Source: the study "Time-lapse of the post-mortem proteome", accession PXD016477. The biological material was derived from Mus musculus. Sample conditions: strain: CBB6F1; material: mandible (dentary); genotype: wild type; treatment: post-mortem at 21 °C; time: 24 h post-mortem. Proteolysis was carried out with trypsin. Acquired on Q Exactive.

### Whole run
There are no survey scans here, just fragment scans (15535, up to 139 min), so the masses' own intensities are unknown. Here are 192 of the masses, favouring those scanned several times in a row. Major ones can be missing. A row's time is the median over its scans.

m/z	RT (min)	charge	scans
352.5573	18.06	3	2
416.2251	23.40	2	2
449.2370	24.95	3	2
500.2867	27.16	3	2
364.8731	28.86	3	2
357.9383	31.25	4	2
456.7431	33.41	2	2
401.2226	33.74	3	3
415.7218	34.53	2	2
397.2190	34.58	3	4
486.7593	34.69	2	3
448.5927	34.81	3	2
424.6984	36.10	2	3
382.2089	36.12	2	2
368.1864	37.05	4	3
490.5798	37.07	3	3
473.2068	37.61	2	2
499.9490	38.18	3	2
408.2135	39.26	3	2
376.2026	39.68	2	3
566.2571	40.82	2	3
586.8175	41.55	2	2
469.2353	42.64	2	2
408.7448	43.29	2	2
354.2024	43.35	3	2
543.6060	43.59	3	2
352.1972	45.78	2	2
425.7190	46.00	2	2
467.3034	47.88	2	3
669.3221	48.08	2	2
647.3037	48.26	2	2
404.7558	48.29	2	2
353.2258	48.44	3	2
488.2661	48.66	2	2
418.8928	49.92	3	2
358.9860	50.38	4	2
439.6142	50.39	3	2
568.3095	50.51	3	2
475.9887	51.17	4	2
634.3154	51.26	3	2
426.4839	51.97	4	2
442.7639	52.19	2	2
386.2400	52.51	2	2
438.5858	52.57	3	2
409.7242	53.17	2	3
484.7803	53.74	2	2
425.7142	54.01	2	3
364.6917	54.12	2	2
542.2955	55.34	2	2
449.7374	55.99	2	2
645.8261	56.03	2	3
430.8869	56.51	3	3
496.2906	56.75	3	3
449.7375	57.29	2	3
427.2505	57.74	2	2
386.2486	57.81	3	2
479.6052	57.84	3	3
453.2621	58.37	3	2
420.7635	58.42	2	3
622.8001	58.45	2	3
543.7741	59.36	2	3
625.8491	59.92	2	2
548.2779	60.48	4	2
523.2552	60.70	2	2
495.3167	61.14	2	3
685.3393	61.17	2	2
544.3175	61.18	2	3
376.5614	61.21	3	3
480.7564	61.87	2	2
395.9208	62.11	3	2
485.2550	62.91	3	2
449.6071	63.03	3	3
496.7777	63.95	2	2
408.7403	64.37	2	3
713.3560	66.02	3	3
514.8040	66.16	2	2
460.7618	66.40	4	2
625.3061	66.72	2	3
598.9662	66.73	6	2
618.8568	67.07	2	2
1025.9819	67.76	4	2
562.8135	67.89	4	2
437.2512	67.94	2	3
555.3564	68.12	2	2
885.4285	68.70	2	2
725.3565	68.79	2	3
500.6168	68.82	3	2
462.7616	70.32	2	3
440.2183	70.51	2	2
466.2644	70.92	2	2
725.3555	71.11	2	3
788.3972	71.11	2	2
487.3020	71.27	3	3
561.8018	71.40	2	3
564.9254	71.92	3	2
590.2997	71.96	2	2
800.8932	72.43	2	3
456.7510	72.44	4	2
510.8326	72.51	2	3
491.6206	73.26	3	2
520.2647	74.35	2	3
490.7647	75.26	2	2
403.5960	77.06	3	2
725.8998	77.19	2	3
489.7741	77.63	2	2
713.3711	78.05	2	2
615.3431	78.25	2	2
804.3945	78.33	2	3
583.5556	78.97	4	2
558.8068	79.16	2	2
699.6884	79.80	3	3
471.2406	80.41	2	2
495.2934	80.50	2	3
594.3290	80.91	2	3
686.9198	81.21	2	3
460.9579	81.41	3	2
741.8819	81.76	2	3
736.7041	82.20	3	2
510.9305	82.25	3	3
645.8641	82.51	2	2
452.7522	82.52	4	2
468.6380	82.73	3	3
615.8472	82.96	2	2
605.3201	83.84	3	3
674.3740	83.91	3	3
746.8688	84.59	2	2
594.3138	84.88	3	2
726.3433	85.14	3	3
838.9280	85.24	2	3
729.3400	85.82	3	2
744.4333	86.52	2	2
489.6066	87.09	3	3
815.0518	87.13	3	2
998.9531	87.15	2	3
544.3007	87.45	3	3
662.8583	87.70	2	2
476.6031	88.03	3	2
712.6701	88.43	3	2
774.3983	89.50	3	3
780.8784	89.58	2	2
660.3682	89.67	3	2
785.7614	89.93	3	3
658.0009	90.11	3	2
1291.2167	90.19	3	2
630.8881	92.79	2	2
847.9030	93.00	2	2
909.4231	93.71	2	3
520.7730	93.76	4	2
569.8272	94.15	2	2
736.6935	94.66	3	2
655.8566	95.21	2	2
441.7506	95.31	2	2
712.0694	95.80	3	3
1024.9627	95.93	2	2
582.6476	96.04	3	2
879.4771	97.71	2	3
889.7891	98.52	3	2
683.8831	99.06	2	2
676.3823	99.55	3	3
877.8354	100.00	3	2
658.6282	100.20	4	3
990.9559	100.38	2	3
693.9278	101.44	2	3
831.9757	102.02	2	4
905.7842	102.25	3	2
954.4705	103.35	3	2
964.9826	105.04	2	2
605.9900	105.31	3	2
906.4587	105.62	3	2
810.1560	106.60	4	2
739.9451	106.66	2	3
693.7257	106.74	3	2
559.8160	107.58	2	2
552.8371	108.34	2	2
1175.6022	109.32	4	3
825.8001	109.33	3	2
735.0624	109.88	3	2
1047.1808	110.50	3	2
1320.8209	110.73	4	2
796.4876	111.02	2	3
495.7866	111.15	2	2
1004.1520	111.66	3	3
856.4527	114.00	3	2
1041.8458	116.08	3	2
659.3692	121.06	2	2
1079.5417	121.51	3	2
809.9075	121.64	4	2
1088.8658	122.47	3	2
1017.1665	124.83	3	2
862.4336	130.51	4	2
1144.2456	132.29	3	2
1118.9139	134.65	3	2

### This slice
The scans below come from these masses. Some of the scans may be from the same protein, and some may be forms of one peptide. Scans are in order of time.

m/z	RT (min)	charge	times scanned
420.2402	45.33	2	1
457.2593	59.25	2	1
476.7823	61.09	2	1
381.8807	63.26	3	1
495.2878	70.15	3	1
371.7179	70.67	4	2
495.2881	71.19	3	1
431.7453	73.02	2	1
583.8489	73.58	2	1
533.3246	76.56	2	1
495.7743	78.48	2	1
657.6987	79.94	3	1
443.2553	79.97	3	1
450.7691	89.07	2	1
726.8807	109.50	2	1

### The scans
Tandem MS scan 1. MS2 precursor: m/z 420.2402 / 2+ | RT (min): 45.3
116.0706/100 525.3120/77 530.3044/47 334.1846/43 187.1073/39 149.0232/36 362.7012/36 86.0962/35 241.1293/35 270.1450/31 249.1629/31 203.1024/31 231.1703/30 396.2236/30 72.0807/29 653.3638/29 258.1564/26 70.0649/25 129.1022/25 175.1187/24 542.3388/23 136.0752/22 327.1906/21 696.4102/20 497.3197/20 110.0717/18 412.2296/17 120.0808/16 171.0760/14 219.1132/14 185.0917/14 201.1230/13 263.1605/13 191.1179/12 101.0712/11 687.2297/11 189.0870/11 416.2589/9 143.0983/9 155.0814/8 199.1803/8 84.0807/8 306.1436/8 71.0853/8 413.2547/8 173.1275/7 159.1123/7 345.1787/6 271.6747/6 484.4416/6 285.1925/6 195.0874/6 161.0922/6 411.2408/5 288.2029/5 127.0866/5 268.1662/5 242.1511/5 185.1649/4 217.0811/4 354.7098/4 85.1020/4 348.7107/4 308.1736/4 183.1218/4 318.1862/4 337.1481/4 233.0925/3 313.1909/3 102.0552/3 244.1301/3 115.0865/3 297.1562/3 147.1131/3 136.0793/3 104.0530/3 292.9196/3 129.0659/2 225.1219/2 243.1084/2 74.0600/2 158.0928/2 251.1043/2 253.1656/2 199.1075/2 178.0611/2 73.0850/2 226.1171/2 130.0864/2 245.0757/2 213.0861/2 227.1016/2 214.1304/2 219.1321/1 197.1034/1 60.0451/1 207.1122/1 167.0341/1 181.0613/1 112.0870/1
Likeliest peptide: TRPGLQAP
Certainty: probable, 95%
From: Collagen alpha-2(XI) chain (Col11a2, Q64739)
What each peak is: 116.0706 (y(1)) | 525.3120 (b(5)) | 187.1073 (y(2)) | 86.0962 (imm. L/I) | 241.1293 (b(2)-NH3) | 396.2236 (PGLQ internal) | 653.3638 (b(6)) | 258.1564 (b(2)) | 70.0649 (imm. P) | 327.1906 (b(6)++) | 497.3197 (a(5)) | 412.2296 (b(4)) | 263.1605 (b(5)++) | 101.0712 (imm. Q) | 411.2408 (p-H2O++) | 268.1662 (PGL internal) | 318.1862 (b(6)-H2O++) | 297.1562 (y(3)-H2O) | 74.0600 (a(1)) | 112.0870 (imm. R-NH3)

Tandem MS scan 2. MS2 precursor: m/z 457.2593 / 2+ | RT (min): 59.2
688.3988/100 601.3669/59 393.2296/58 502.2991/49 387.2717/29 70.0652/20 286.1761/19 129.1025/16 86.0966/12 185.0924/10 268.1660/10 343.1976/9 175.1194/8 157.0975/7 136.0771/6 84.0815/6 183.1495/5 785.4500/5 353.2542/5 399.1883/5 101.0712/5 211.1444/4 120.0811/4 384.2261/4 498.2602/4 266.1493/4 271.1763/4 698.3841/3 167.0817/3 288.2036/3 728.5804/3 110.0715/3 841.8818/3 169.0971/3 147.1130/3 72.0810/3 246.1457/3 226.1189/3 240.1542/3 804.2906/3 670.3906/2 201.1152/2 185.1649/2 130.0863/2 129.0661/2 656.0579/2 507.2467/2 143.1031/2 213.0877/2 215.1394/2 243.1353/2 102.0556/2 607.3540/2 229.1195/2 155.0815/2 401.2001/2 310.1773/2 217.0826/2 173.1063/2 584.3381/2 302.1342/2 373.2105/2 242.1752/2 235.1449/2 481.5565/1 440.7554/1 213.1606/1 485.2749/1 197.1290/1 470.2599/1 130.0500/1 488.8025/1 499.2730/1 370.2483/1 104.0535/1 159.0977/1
Likeliest peptide: GAPSVDVLR
Certainty: confident, 99%
From: Collagen alpha-2(XI) chain (Col11a2, Q64739)
What each peak is: 688.3988 (y(6)) | 601.3669 (y(5)) | 393.2296 (y(7)++) | 502.2991 (y(4)) | 387.2717 (y(3)) | 70.0652 (imm. P) | 86.0966 (imm. L/I) | 185.0924 (PS internal) | 175.1194 (y(1)) | 157.0975 (PS-CO internal) | 785.4500 (y(7)) | 399.1883 (PSVD internal) | 101.0712 (a(2)) | 384.2261 (y(7)-H2O++) | 498.2602 (PSVDV internal) | 271.1763 (y(2)-NH3) | 167.0817 (PS-H2O internal) | 288.2036 (y(2)) | 169.0971 (AP internal) | 72.0810 (imm. V) | 226.1189 (b(3)) | 670.3906 (y(6)-H2O) | 185.1649 (VL-CO internal) | 129.0661 (b(2)) | 401.2001 (SVDV internal) | 584.3381 (y(5)-NH3) | 302.1342 (SVD internal) | 213.1606 (VL internal) | 485.2749 (y(4)-NH3) | 370.2483 (y(3)-NH3)

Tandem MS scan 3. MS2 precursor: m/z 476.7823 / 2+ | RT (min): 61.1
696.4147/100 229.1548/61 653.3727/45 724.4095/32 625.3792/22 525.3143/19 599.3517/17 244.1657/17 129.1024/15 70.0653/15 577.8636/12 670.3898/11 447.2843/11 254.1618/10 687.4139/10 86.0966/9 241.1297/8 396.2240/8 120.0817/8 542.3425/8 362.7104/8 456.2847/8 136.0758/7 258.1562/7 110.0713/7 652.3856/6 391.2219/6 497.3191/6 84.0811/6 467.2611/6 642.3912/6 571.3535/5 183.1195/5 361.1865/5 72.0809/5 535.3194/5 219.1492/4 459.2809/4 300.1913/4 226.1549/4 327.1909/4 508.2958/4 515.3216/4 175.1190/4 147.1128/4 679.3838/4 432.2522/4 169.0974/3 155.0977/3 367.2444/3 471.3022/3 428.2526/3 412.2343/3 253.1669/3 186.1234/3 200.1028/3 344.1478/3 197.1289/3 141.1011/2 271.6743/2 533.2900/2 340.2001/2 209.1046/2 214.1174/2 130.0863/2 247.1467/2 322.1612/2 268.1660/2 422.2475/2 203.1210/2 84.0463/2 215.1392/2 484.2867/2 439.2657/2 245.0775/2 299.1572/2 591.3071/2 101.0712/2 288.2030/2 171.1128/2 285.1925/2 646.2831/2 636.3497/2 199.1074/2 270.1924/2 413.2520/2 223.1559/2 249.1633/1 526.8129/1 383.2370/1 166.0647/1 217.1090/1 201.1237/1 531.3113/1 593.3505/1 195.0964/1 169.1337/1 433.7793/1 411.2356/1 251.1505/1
Compared with scan 1, the neutral mass is about 113.08 Da heavier. Recurring here: that scan's b(2), b(4), b(5), b(6) and b(6)++. Shifted by that mass: scan 1's y(1) to 229.1548 (y(2) here), y(2) to 300.1913 (y(3) here).
Likeliest peptide: TRPGLQAPL
Certainty: confident, 99%
From: Collagen alpha-2(XI) chain (Col11a2, Q64739)
What each peak is: 696.4147 (a(7)) | 229.1548 (y(2)) | 653.3727 (b(6)) | 724.4095 (b(7)) | 625.3792 (a(6)) | 525.3143 (b(5)) | 70.0653 (imm. P) | 86.0966 (imm. L/I) | 241.1297 (b(2)-NH3) | 396.2240 (PGLQ internal) | 362.7104 (b(7)++) | 258.1562 (b(2)) | 497.3191 (a(5)) | 467.2611 (PGLQA internal) | 300.1913 (y(3)) | 327.1909 (b(6)++) | 428.2526 (y(4)) | 412.2343 (b(4)) | 268.1660 (PGL internal) | 101.0712 (imm. Q) | 636.3497 (b(6)-NH3) | 411.2356 (b(8)++)

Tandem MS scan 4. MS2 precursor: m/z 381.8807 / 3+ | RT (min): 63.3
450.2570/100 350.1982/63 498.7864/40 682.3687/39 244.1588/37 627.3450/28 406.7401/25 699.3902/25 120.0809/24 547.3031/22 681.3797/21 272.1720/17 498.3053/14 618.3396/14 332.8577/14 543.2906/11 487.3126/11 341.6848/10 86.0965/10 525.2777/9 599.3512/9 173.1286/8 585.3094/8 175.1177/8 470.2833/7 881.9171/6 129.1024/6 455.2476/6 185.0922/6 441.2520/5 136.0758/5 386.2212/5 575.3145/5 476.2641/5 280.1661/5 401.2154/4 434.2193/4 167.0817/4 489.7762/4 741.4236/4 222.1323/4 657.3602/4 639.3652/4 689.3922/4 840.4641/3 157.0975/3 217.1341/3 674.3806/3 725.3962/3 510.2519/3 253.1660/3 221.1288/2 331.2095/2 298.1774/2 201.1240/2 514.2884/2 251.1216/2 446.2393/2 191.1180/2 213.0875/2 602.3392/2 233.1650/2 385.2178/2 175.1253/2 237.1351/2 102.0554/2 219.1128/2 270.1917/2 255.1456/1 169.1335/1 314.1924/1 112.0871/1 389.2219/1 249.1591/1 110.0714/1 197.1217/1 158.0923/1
Likeliest peptide: FPSLPDGVRR
Certainty: confident, 99%
From: Collagen alpha-2(XI) chain (Col11a2, Q64739)
What each peak is: 450.2570 (y(8)++) | 350.1982 (y(6)++) | 498.7864 (y(9)++) | 682.3687 (y(6)-NH3) | 244.1588 (y(4)++) | 406.7401 (y(7)++) | 699.3902 (y(6)) | 120.0809 (imm. F) | 681.3797 (y(6)-H2O) | 332.8577 (y(9)+++) | 487.3126 (y(4)) | 341.6848 (y(6)-NH3++) | 86.0965 (imm. L/I) | 525.2777 (PDGVR internal) | 173.1286 (SL-CO internal) | 585.3094 (y(5)-NH3) | 175.1177 (y(1)) | 470.2833 (y(4)-NH3) | 129.1024 (GV-CO internal) | 185.0922 (PS internal) | 441.2520 (y(8)-H2O++) | 280.1661 (PSL-H2O internal) | 167.0817 (PS-H2O internal) | 489.7762 (y(9)-H2O++) | 157.0975 (GV internal) | 217.1341 (a(2)) | 298.1774 (PSL internal) | 201.1240 (SL internal) | 213.0875 (PD internal) | 602.3392 (y(5)) | 314.1924 (y(2)-NH3) | 112.0871 (imm. R-NH3) | 158.0923 (y(1)-NH3)

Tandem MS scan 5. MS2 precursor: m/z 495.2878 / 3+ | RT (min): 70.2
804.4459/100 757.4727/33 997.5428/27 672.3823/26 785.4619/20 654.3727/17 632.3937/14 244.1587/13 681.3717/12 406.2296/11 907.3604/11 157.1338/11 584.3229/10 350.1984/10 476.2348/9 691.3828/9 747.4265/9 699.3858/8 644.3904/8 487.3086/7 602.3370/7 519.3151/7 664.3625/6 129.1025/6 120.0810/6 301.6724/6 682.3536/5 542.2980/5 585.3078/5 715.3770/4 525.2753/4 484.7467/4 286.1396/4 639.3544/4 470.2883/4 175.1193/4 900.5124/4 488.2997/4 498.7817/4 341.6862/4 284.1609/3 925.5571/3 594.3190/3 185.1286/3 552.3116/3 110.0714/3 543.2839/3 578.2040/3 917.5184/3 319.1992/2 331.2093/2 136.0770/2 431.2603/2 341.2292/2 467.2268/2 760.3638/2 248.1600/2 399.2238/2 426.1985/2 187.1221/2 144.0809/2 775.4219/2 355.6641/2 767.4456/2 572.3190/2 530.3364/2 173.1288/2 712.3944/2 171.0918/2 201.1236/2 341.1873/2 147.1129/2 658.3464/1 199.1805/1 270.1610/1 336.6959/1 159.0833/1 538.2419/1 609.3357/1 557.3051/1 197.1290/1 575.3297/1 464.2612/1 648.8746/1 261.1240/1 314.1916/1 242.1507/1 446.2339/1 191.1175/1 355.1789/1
Relative to scan 4, this peptide measures about 340.22 Da heavier. The peaks in common include that scan's y(1), y(4), y(4)++, y(5), y(6), y(6)++ and y(9)++.
Likeliest peptide: ALRFPSLPDGVRR
Certainty: confident, 99%
From: Collagen alpha-2(XI) chain (Col11a2, Q64739)
What each peak is: 757.4727 (a(7)) | 997.5428 (b(9)) | 672.3823 (b(6)) | 785.4619 (b(7)) | 654.3727 (b(6)-H2O) | 244.1587 (y(4)++) | 681.3717 (y(6)-H2O) | 157.1338 (a(2)) | 584.3229 (y(5)-H2O) | 350.1984 (y(6)++) | 699.3858 (y(6)) | 644.3904 (a(6)) | 487.3086 (y(4)) | 602.3370 (y(5)) | 120.0810 (imm. F) | 301.6724 (y(5)++) | 682.3536 (y(6)-NH3) | 585.3078 (y(5)-NH3) | 525.2753 (PDGVR internal) | 470.2883 (b(4)-H2O) | 175.1193 (y(1)) | 488.2997 (b(4)) | 498.7817 (y(9)++) | 341.6862 (y(6)-NH3++) | 185.1286 (b(2)) | 341.2292 (b(3)) | 767.4456 (b(7)-H2O) | 572.3190 (y(10)++) | 336.6959 (b(6)++) | 314.1916 (y(2)-NH3)
Apparently also in the isolation window: ALGDLISATK/2 at m/z 494.79, with 147.1129 (y(1)) | 242.1507 (b(3)) | 248.1600 (y(2)) | 319.1992 (y(3)) | 406.2296 (y(4)) | 519.3151 (y(5)) | 632.3937 (y(6)) | 747.4265 (y(7)) | 804.4459 (y(8))

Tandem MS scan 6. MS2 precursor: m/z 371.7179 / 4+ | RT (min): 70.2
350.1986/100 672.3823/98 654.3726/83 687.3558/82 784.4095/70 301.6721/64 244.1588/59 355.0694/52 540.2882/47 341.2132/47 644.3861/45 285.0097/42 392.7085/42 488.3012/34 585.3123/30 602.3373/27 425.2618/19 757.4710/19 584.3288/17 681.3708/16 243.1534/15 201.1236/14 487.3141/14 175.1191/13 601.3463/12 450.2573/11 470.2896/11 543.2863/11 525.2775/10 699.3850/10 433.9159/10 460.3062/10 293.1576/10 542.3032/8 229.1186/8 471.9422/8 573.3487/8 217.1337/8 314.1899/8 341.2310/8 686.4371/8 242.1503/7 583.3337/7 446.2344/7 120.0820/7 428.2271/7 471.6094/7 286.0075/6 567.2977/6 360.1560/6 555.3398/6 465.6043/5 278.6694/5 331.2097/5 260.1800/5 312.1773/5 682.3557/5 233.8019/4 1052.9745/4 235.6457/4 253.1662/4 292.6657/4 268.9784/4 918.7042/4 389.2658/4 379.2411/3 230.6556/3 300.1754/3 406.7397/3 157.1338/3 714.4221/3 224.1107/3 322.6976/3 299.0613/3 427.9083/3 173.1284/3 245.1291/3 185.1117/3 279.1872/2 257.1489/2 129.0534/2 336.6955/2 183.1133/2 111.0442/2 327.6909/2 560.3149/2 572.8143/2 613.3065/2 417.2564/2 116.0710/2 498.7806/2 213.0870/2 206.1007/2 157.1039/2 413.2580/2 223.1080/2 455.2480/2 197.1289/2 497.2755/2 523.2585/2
The same neutral mass as scan 5, in a different charge state and at about the same time. Shared peaks include that scan's y(1), y(4), y(4)++, y(5), y(5)++, y(6), y(6)++ and y(9)++.
Likeliest peptide: ALRFPSLPDGVRR
Certainty: confident, 99%
From: Collagen alpha-2(XI) chain (Col11a2, Q64739)
What each peak is: 350.1986 (y(6)++) | 672.3823 (b(6)) | 654.3726 (b(6)-H2O) | 301.6721 (y(5)++) | 244.1588 (y(4)++) | 644.3861 (a(6)) | 488.3012 (b(4)) | 585.3123 (y(5)-NH3) | 602.3373 (y(5)) | 584.3288 (y(5)-H2O) | 201.1236 (SL internal) | 487.3141 (y(4)) | 175.1191 (y(1)) | 450.2573 (y(8)++) | 470.2896 (b(4)-H2O) | 525.2775 (PDGVR internal) | 699.3850 (y(6)) | 433.9159 (y(11)+++) | 460.3062 (a(4)) | 293.1576 (y(5)-NH3++) | 471.9422 (y(12)+++ 13C) | 217.1337 (FP-CO internal) | 314.1899 (y(2)-NH3) | 341.2310 (b(3)) | 120.0820 (imm. F) | 428.2271 (DGVR internal) | 471.6094 (y(12)+++) | 233.8019 (y(6)+++) | 235.6457 (b(4)-H2O++) | 292.6657 (y(5)-H2O++) | 406.7397 (y(7)++) | 157.1338 (a(2)) | 173.1284 (SL-CO internal) | 245.1291 (FP internal) | 336.6955 (b(6)++) | 183.1133 (SL-H2O internal) | 327.6909 (b(6)-H2O++) | 498.7806 (y(9)++) | 213.0870 (PD internal) | 413.2580 (y(3)-NH3)

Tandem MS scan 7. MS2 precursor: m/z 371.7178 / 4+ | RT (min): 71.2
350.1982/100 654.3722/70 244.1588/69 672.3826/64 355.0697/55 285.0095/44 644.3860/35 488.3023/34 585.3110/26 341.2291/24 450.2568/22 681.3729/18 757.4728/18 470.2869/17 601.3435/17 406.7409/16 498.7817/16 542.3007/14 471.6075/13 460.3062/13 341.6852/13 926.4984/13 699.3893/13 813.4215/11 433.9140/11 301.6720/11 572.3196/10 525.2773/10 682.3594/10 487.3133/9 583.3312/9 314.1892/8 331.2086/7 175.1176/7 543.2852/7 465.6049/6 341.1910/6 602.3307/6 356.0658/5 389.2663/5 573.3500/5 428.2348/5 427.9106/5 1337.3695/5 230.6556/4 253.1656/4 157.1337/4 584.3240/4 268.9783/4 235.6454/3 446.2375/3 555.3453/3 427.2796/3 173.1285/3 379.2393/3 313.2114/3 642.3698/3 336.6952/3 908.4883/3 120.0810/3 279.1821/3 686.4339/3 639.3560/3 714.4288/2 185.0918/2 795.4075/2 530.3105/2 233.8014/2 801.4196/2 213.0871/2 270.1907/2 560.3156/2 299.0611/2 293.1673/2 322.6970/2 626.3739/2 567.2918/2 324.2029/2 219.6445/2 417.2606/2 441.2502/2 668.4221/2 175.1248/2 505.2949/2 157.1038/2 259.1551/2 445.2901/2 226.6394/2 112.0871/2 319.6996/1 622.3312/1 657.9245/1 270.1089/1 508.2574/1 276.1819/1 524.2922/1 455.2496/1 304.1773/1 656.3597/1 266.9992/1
The same precursor as scan 6. Recurring here: that scan's y(6), y(6)++, y(6)+++, y(7)++, y(8)++, y(9)++, y(11)+++ and y(12)+++.
Likeliest peptide: ALRFPSLPDGVRR
Certainty: confident, 99%
From: Collagen alpha-2(XI) chain (Col11a2, Q64739)
What each peak is: 350.1982 (y(6)++) | 654.3722 (b(6)-H2O) | 244.1588 (y(4)++) | 672.3826 (b(6)) | 644.3860 (a(6)) | 488.3023 (b(4)) | 585.3110 (y(5)-NH3) | 341.2291 (b(3)) | 450.2568 (y(8)++) | 681.3729 (y(6)-H2O) | 470.2869 (b(4)-H2O) | 406.7409 (y(7)++) | 498.7817 (y(9)++) | 471.6075 (y(12)+++) | 460.3062 (a(4)) | 341.6852 (y(6)-NH3++) | 699.3893 (y(6)) | 433.9140 (y(11)+++) | 301.6720 (y(5)++) | 572.3196 (y(10)++) | 525.2773 (PDGVR internal) | 682.3594 (y(6)-NH3) | 487.3133 (y(4)) | 175.1176 (y(1)) | 341.1910 (y(6)-H2O++) | 602.3307 (y(5)) | 157.1337 (a(2)) | 584.3240 (y(5)-H2O) | 235.6454 (b(4)-H2O++) | 313.2114 (y(2)-H2O) | 336.6952 (b(6)++) | 120.0810 (imm. F) | 185.0918 (PS internal) | 233.8014 (y(6)+++) | 213.0871 (PD internal) | 270.1907 (LR internal) | 324.2029 (b(3)-NH3) | 417.2606 (LRF internal) | 441.2502 (y(8)-H2O++) | 112.0871 (imm. R-NH3) | 270.1089 (PDG internal) | 276.1819 (RF-CO internal) | 304.1773 (RF internal)

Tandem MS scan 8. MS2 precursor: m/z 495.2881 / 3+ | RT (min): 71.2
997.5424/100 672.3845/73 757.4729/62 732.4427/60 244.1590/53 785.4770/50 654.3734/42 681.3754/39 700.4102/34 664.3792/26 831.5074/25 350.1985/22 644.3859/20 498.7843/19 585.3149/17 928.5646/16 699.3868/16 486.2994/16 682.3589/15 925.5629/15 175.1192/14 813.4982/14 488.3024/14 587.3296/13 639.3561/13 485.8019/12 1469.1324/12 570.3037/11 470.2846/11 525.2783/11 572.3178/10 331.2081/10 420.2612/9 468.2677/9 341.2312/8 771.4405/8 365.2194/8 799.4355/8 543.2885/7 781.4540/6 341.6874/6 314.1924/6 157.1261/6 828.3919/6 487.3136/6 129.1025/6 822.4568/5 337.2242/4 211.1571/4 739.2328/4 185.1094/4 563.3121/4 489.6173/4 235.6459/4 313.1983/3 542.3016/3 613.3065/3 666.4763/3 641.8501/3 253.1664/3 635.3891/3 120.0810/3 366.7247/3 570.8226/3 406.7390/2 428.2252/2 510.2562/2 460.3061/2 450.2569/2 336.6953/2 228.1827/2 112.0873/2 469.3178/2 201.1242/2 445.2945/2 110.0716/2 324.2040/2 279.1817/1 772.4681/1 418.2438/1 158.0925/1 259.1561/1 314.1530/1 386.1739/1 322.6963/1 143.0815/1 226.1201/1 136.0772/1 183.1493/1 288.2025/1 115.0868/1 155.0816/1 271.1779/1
Same neutral mass as scan 6, in a different charge state. Recurring here: scan 6's y(1), y(4), y(4)++, y(6), y(6)++, y(7)++, y(8)++ and y(9)++.
Likeliest peptide: ALRFPSLPDGVRR
Certainty: confident, 99%
From: Collagen alpha-2(XI) chain (Col11a2, Q64739)
What each peak is: 997.5424 (b(9)) | 672.3845 (b(6)) | 244.1590 (y(4)++) | 654.3734 (b(6)-H2O) | 681.3754 (y(6)-H2O) | 350.1985 (y(6)++) | 644.3859 (a(6)) | 498.7843 (y(9)++) | 585.3149 (y(5)-NH3) | 699.3868 (y(6)) | 682.3589 (y(6)-NH3) | 175.1192 (y(1)) | 488.3024 (b(4)) | 470.2846 (b(4)-H2O) | 525.2783 (PDGVR internal) | 572.3178 (y(10)++) | 341.2312 (b(3)) | 341.6874 (y(6)-NH3++) | 314.1924 (y(2)-NH3) | 487.3136 (y(4)) | 563.3121 (y(10)-H2O++) | 489.6173 (p-NH3+++) | 235.6459 (b(4)-H2O++) | 313.1983 (GVR internal) | 641.8501 (y(11)-NH3++) | 120.0810 (imm. F) | 406.7390 (y(7)++) | 428.2252 (DGVR internal) | 510.2562 (PSLPD internal) | 460.3061 (a(4)) | 450.2569 (y(8)++) | 336.6953 (b(6)++) | 112.0873 (imm. R-NH3) | 201.1242 (SL internal) | 324.2040 (b(3)-NH3) | 158.0925 (y(1)-NH3)

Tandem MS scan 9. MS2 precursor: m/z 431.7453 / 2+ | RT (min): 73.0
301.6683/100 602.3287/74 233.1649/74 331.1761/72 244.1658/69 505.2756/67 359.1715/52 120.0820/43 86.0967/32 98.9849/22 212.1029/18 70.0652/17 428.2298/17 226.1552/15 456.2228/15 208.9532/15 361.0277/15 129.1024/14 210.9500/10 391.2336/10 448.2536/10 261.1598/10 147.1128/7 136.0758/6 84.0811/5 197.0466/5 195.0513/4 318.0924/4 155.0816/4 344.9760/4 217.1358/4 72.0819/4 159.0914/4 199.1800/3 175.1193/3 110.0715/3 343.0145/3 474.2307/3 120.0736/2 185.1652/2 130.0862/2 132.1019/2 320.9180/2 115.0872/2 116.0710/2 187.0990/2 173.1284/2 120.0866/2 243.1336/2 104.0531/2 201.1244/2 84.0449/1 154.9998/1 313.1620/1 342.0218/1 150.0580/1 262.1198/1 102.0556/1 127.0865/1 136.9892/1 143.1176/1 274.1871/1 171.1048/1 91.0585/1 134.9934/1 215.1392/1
Likeliest peptide: LFPGGFPK
Certainty: confident, 99%
From: Collagen alpha-2(XI) chain (Col11a2, Q64739)
What each peak is: 301.6683 (y(6)++) | 602.3287 (y(6)) | 233.1649 (a(2)) | 244.1658 (y(2)) | 505.2756 (y(5)) | 359.1715 (FPGG internal) | 120.0820 (imm. F) | 86.0967 (imm. L/I) | 212.1029 (PGG internal) | 70.0652 (imm. P) | 226.1552 (y(2)-H2O) | 456.2228 (PGGFP internal) | 129.1024 (y(1)-H2O) | 391.2336 (y(3)) | 448.2536 (y(4)) | 261.1598 (b(2)) | 147.1128 (y(1)) | 84.0811 (imm. K-NH3) | 155.0816 (PG internal) | 130.0862 (y(1)-NH3) | 262.1198 (GGF internal) | 127.0865 (PG-CO internal)

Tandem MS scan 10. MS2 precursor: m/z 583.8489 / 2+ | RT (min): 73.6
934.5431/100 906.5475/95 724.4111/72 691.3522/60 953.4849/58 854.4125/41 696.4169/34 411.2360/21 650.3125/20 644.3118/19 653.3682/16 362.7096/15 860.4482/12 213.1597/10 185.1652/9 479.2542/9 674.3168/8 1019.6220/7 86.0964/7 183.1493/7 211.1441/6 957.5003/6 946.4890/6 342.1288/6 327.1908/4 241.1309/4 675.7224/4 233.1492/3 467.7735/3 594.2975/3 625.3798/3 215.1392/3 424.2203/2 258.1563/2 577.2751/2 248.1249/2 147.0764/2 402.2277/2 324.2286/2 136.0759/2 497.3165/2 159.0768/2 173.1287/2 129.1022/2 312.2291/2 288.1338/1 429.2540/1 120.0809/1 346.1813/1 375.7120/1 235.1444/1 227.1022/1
Compared with scan 3, this peptide measures about 214.13 Da heavier. Shared peaks include scan 3's b(2), b(6), b(6)++, b(7), b(7)++ and b(8)++.
Likeliest peptide: TRPGLQAPLLT
Certainty: confident, 98%
From: Collagen alpha-2(XI) chain (Col11a2, Q64739)
What each peak is: 934.5431 (b(9)) | 906.5475 (a(9)) | 724.4111 (b(7)) | 696.4169 (a(7)) | 411.2360 (b(8)++) | 653.3682 (b(6)) | 362.7096 (b(7)++) | 86.0964 (imm. L/I) | 327.1908 (b(6)++) | 241.1309 (b(2)-NH3) | 233.1492 (y(2)) | 467.7735 (b(9)++) | 625.3798 (a(6)) | 215.1392 (y(2)-H2O) | 258.1563 (b(2)) | 402.2277 (b(8)-H2O++) | 324.2286 (PLL internal)

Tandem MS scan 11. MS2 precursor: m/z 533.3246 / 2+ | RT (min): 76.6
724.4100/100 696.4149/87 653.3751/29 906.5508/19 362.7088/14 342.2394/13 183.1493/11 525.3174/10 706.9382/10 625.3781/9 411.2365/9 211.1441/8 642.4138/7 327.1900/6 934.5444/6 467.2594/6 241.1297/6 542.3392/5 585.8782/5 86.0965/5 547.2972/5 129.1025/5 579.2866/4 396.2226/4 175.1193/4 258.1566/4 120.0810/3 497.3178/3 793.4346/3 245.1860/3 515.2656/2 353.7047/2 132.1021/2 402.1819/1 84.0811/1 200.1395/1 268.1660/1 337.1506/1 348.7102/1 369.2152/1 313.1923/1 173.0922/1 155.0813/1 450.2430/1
Compared with scan 10, this peptide measures about 101.05 Da lighter. The peaks in common include scan 10's b(2), b(6), b(6)++, b(7), b(7)++, b(8)++ and b(9). Moved by the same mass: that scan's y(2) to 132.1021 (y(1) here).
Likeliest peptide: TRPGLQAPLL
Certainty: confident, 99%
From: Collagen alpha-2(XI) chain (Col11a2, Q64739)
What each peak is: 724.4100 (b(7)) | 696.4149 (a(7)) | 653.3751 (b(6)) | 906.5508 (a(9)) | 362.7088 (b(7)++) | 342.2394 (y(3)) | 183.1493 (PL-CO internal) | 525.3174 (b(5)) | 625.3781 (a(6)) | 411.2365 (b(8)++) | 211.1441 (PL internal) | 327.1900 (b(6)++) | 934.5444 (b(9)) | 467.2594 (PGLQA internal) | 241.1297 (b(2)-NH3) | 86.0965 (imm. L/I) | 396.2226 (PGLQ internal) | 258.1566 (b(2)) | 497.3178 (a(5)) | 245.1860 (y(2)) | 353.7047 (b(7)-H2O++) | 132.1021 (y(1)) | 268.1660 (PGL internal) | 155.0813 (PG internal)

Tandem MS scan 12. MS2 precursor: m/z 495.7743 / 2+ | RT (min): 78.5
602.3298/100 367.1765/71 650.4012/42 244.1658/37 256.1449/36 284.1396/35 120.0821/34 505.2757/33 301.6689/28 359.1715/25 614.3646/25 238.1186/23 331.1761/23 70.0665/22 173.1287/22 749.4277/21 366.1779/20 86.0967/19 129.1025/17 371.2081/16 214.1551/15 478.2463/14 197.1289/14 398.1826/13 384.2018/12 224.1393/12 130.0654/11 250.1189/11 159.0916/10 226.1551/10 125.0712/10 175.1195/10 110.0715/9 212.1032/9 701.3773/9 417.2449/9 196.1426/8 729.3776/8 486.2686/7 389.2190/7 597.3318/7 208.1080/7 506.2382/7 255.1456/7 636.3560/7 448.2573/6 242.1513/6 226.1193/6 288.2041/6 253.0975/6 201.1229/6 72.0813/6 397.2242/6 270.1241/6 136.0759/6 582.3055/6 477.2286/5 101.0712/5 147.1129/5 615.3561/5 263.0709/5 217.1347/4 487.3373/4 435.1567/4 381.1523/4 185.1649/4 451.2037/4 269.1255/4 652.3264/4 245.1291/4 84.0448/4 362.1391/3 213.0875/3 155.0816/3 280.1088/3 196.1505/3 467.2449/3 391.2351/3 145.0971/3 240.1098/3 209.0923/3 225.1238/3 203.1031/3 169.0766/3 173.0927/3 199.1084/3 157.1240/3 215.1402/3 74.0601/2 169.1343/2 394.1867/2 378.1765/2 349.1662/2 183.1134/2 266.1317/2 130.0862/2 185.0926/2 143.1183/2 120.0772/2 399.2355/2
Compared with scan 9, this peptide measures about 128.06 Da heavier. The peaks in common include scan 9's y(1), y(2), y(3), y(4), y(5), y(6) and y(6)++. Shifted by that mass: scan 9's b(2) to 389.2190 (b(3) here).
Likeliest peptide: QLFPGGFPK
Certainty: confident, 99%
From: Collagen alpha-2(XI) chain (Col11a2, Q64739)
What each peak is: 602.3298 (y(6)) | 244.1658 (y(2)) | 120.0821 (imm. F) | 505.2757 (y(5)) | 301.6689 (y(6)++) | 359.1715 (FPGG internal) | 70.0665 (imm. P) | 86.0967 (imm. L/I) | 129.1025 (y(1)-H2O) | 371.2081 (b(3)-H2O) | 214.1551 (a(2)) | 224.1393 (b(2)-H2O) | 226.1551 (y(2)-H2O) | 212.1032 (PGG internal) | 729.3776 (b(7)-H2O) | 486.2686 (b(4)) | 389.2190 (b(3)) | 448.2573 (y(4)) | 242.1513 (b(2)) | 582.3055 (b(6)-H2O) | 101.0712 (a(1)) | 147.1129 (y(1)) | 84.0448 (imm. Q-NH3) | 391.2351 (y(3)) | 225.1238 (b(2)-NH3) | 130.0862 (y(1)-NH3)

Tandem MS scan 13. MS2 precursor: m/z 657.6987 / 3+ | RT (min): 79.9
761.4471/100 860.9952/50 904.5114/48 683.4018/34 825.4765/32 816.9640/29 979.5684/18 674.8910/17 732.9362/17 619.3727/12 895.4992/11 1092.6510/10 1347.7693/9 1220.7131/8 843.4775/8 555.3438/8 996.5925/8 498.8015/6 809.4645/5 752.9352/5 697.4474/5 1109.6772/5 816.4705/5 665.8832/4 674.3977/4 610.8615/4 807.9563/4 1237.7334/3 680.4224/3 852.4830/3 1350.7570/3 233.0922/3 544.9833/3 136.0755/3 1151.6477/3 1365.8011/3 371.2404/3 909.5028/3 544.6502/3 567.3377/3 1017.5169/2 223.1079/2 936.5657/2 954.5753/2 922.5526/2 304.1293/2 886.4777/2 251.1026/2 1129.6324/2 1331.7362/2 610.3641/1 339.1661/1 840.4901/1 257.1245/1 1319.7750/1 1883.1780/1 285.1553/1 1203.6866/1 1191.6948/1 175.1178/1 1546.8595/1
Likeliest peptide: YSAQGVQQLGLELGRPVR
Certainty: confident, 99%
From: Collagen alpha-2(XI) chain (Col11a2, Q64739)
What each peak is: 761.4471 (y(14)++) | 860.9952 (y(16)++) | 904.5114 (y(17)++) | 683.4018 (y(12)++) | 825.4765 (y(15)++) | 816.9640 (y(15)-NH3++) | 979.5684 (y(9)-NH3) | 674.8910 (y(12)-NH3++) | 732.9362 (y(13)++) | 619.3727 (y(11)++) | 895.4992 (y(17)-H2O++) | 1092.6510 (y(10)-NH3) | 1220.7131 (y(11)-NH3) | 555.3438 (y(10)++) | 996.5925 (y(9)) | 498.8015 (y(9)++) | 809.4645 (y(7)-NH3) | 752.9352 (y(14)-NH3++) | 697.4474 (y(6)) | 1109.6772 (y(10)) | 816.4705 (y(15)-H2O++) | 674.3977 (y(12)-H2O++) | 610.8615 (y(11)-NH3++) | 1237.7334 (y(11)) | 680.4224 (y(6)-NH3) | 852.4830 (y(16)-NH3++) | 233.0922 (b(2)-H2O) | 136.0755 (imm. Y) | 1365.8011 (y(12)) | 371.2404 (y(3)) | 567.3377 (y(5)-NH3) | 223.1079 (a(2)) | 922.5526 (y(8)-NH3) | 304.1293 (b(3)-H2O) | 251.1026 (b(2)) | 610.3641 (y(11)-H2O++) | 257.1245 (QQ internal) | 285.1553 (QGV internal) | 175.1178 (y(1))

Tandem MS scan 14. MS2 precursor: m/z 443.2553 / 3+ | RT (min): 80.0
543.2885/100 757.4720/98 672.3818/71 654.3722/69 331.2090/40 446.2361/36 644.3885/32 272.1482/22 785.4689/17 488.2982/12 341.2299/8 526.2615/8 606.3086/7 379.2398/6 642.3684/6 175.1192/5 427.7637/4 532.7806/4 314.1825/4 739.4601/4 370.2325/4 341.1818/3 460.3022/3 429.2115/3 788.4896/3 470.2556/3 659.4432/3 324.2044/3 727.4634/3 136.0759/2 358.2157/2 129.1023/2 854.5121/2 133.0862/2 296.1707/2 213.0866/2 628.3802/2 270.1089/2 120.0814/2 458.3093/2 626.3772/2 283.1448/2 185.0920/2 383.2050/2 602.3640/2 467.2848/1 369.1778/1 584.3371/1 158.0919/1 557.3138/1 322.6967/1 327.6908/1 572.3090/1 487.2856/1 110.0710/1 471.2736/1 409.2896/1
Compared with scan 5, this peptide measures about 156.10 Da lighter. Recurring here: scan 5's b(3), b(4), b(6), b(7) and y(1). Moved by the same mass, divided by the ion's charge: scan 5's y(4) to 331.2090 (y(3) here), y(5) to 446.2361 (y(4) here), y(6) to 543.2885 (y(5) here), y(6)++ to 272.1482 (y(5)++ here).
Likeliest peptide: ALRFPSLPDGVR
Certainty: confident, 99%
From: Collagen alpha-2(XI) chain (Col11a2, Q64739)
What each peak is: 543.2885 (y(5)) | 757.4720 (a(7)) | 672.3818 (b(6)) | 654.3722 (b(6)-H2O) | 331.2090 (y(3)) | 446.2361 (y(4)) | 644.3885 (a(6)) | 272.1482 (y(5)++) | 785.4689 (b(7)) | 488.2982 (b(4)) | 341.2299 (b(3)) | 526.2615 (y(5)-NH3) | 175.1192 (y(1)) | 314.1825 (y(3)-NH3) | 460.3022 (a(4)) | 429.2115 (y(4)-NH3) | 324.2044 (b(3)-NH3) | 213.0866 (PD internal) | 270.1089 (PDG internal) | 120.0814 (imm. F) | 185.0920 (PS internal) | 369.1778 (PDGV internal) | 158.0919 (y(1)-NH3) | 327.6908 (b(6)-H2O++) | 471.2736 (b(4)-NH3)

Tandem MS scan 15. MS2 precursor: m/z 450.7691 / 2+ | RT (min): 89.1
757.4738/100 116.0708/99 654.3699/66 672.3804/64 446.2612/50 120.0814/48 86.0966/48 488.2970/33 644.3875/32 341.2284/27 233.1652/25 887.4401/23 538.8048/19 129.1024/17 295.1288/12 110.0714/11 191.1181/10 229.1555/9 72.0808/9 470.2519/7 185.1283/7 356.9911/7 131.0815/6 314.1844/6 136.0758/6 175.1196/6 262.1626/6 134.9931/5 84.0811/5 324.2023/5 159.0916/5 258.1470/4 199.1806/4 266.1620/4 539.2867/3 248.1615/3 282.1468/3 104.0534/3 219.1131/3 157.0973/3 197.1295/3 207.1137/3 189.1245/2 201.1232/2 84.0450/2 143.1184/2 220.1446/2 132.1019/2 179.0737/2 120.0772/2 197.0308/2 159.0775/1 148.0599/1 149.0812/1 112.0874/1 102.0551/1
Against scan 14, this peptide measures about 427.22 Da lighter. Shared peaks include that scan's b(3), b(4) and b(6). Shifted by that mass: that scan's y(5) to 116.0708 (y(1) here).
Likeliest peptide: ALRFPSLP
Certainty: probable, 95%
From: Collagen alpha-2(XI) chain (Col11a2, Q64739)
What each peak is: 116.0708 (y(1)) | 654.3699 (b(6)-H2O) | 672.3804 (b(6)) | 120.0814 (imm. F) | 86.0966 (imm. L/I) | 488.2970 (b(4)) | 644.3875 (a(6)) | 341.2284 (b(3)) | 229.1555 (y(2)) | 185.1283 (b(2)) | 324.2023 (b(3)-NH3) | 201.1232 (SL internal) | 112.0874 (imm. R-NH3)

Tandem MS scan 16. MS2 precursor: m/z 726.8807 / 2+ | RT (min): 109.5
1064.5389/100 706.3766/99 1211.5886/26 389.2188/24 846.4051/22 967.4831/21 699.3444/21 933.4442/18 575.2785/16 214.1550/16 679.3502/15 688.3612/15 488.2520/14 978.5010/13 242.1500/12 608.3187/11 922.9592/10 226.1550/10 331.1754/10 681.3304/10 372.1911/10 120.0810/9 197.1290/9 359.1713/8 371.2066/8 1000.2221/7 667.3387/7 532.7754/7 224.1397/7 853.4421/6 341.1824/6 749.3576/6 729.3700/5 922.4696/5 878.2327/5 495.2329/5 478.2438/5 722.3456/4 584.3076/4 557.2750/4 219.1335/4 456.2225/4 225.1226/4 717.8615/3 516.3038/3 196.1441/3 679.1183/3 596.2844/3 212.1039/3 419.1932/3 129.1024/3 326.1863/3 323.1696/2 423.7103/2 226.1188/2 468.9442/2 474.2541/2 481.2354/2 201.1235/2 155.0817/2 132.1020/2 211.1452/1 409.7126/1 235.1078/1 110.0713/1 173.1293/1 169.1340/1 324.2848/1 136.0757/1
Relative to scan 12, the neutral mass is about 462.21 Da heavier. Shared peaks include that scan's b(2) and b(3). Shifted by that mass, divided by the ion's charge: scan 12's y(2) to 706.3766 (y(6) here), y(3) to 853.4421 (y(7) here), y(5) to 967.4831 (y(9) here), y(6) to 1064.5389 (y(10) here), y(6)++ to 532.7754 (y(10)++ here).
Likeliest peptide: QLFPGGFPKDFSL
Certainty: confident, 99%
From: Collagen alpha-2(XI) chain (Col11a2, Q64739)
What each peak is: 1064.5389 (y(10)) | 706.3766 (y(6)) | 389.2188 (b(3)) | 967.4831 (y(9)) | 575.2785 (PKDFS internal) | 214.1550 (a(2)) | 688.3612 (y(6)-H2O) | 488.2520 (FPKD internal) | 242.1500 (b(2)) | 226.1550 (PK internal) | 372.1911 (b(3)-NH3) | 120.0810 (imm. F) | 359.1713 (FPGG internal) | 371.2066 (b(3)-H2O) | 532.7754 (y(10)++) | 224.1397 (b(2)-H2O) | 853.4421 (y(7)) | 341.1824 (PKD internal) | 729.3700 (b(7)-H2O) | 219.1335 (y(2)) | 456.2225 (PGGFP internal) | 225.1226 (b(2)-NH3) | 212.1039 (PGG internal) | 481.2354 (y(4)) | 201.1235 (y(2)-H2O) | 155.0817 (PG internal) | 132.1020 (y(1)) | 235.1078 (FS internal)

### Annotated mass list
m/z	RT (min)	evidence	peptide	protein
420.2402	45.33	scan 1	TRPGLQAP	Col11a2
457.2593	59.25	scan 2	GAPSVDVLR	Col11a2
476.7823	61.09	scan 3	TRPGLQAPL	Col11a2
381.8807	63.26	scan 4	FPSLPDGVRR	Col11a2
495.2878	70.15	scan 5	ALRFPSLPDGVRR	Col11a2
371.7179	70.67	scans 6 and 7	ALRFPSLPDGVRR	Col11a2
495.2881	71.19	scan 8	ALRFPSLPDGVRR	Col11a2
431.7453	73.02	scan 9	LFPGGFPK	Col11a2
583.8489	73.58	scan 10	TRPGLQAPLLT	Col11a2
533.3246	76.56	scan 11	TRPGLQAPLL	Col11a2
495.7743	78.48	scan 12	QLFPGGFPK	Col11a2
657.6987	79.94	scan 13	YSAQGVQQLGLELGRPVR	Col11a2
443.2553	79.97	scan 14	ALRFPSLPDGVR	Col11a2
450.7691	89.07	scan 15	ALRFPSLP	Col11a2
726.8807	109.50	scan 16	QLFPGGFPKDFSL	Col11a2

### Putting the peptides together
- Scans 1, 2, 3, 4, 5, 6, 7, 8, 9, 10, 11, 12, 13, 14, 15 and 16: 13 peptides of Collagen alpha-2(XI) chain (Col11a2, Q64739). These scans cover residues 28-49, 74-86, 92-102 and 104-121 of its 1736 residues.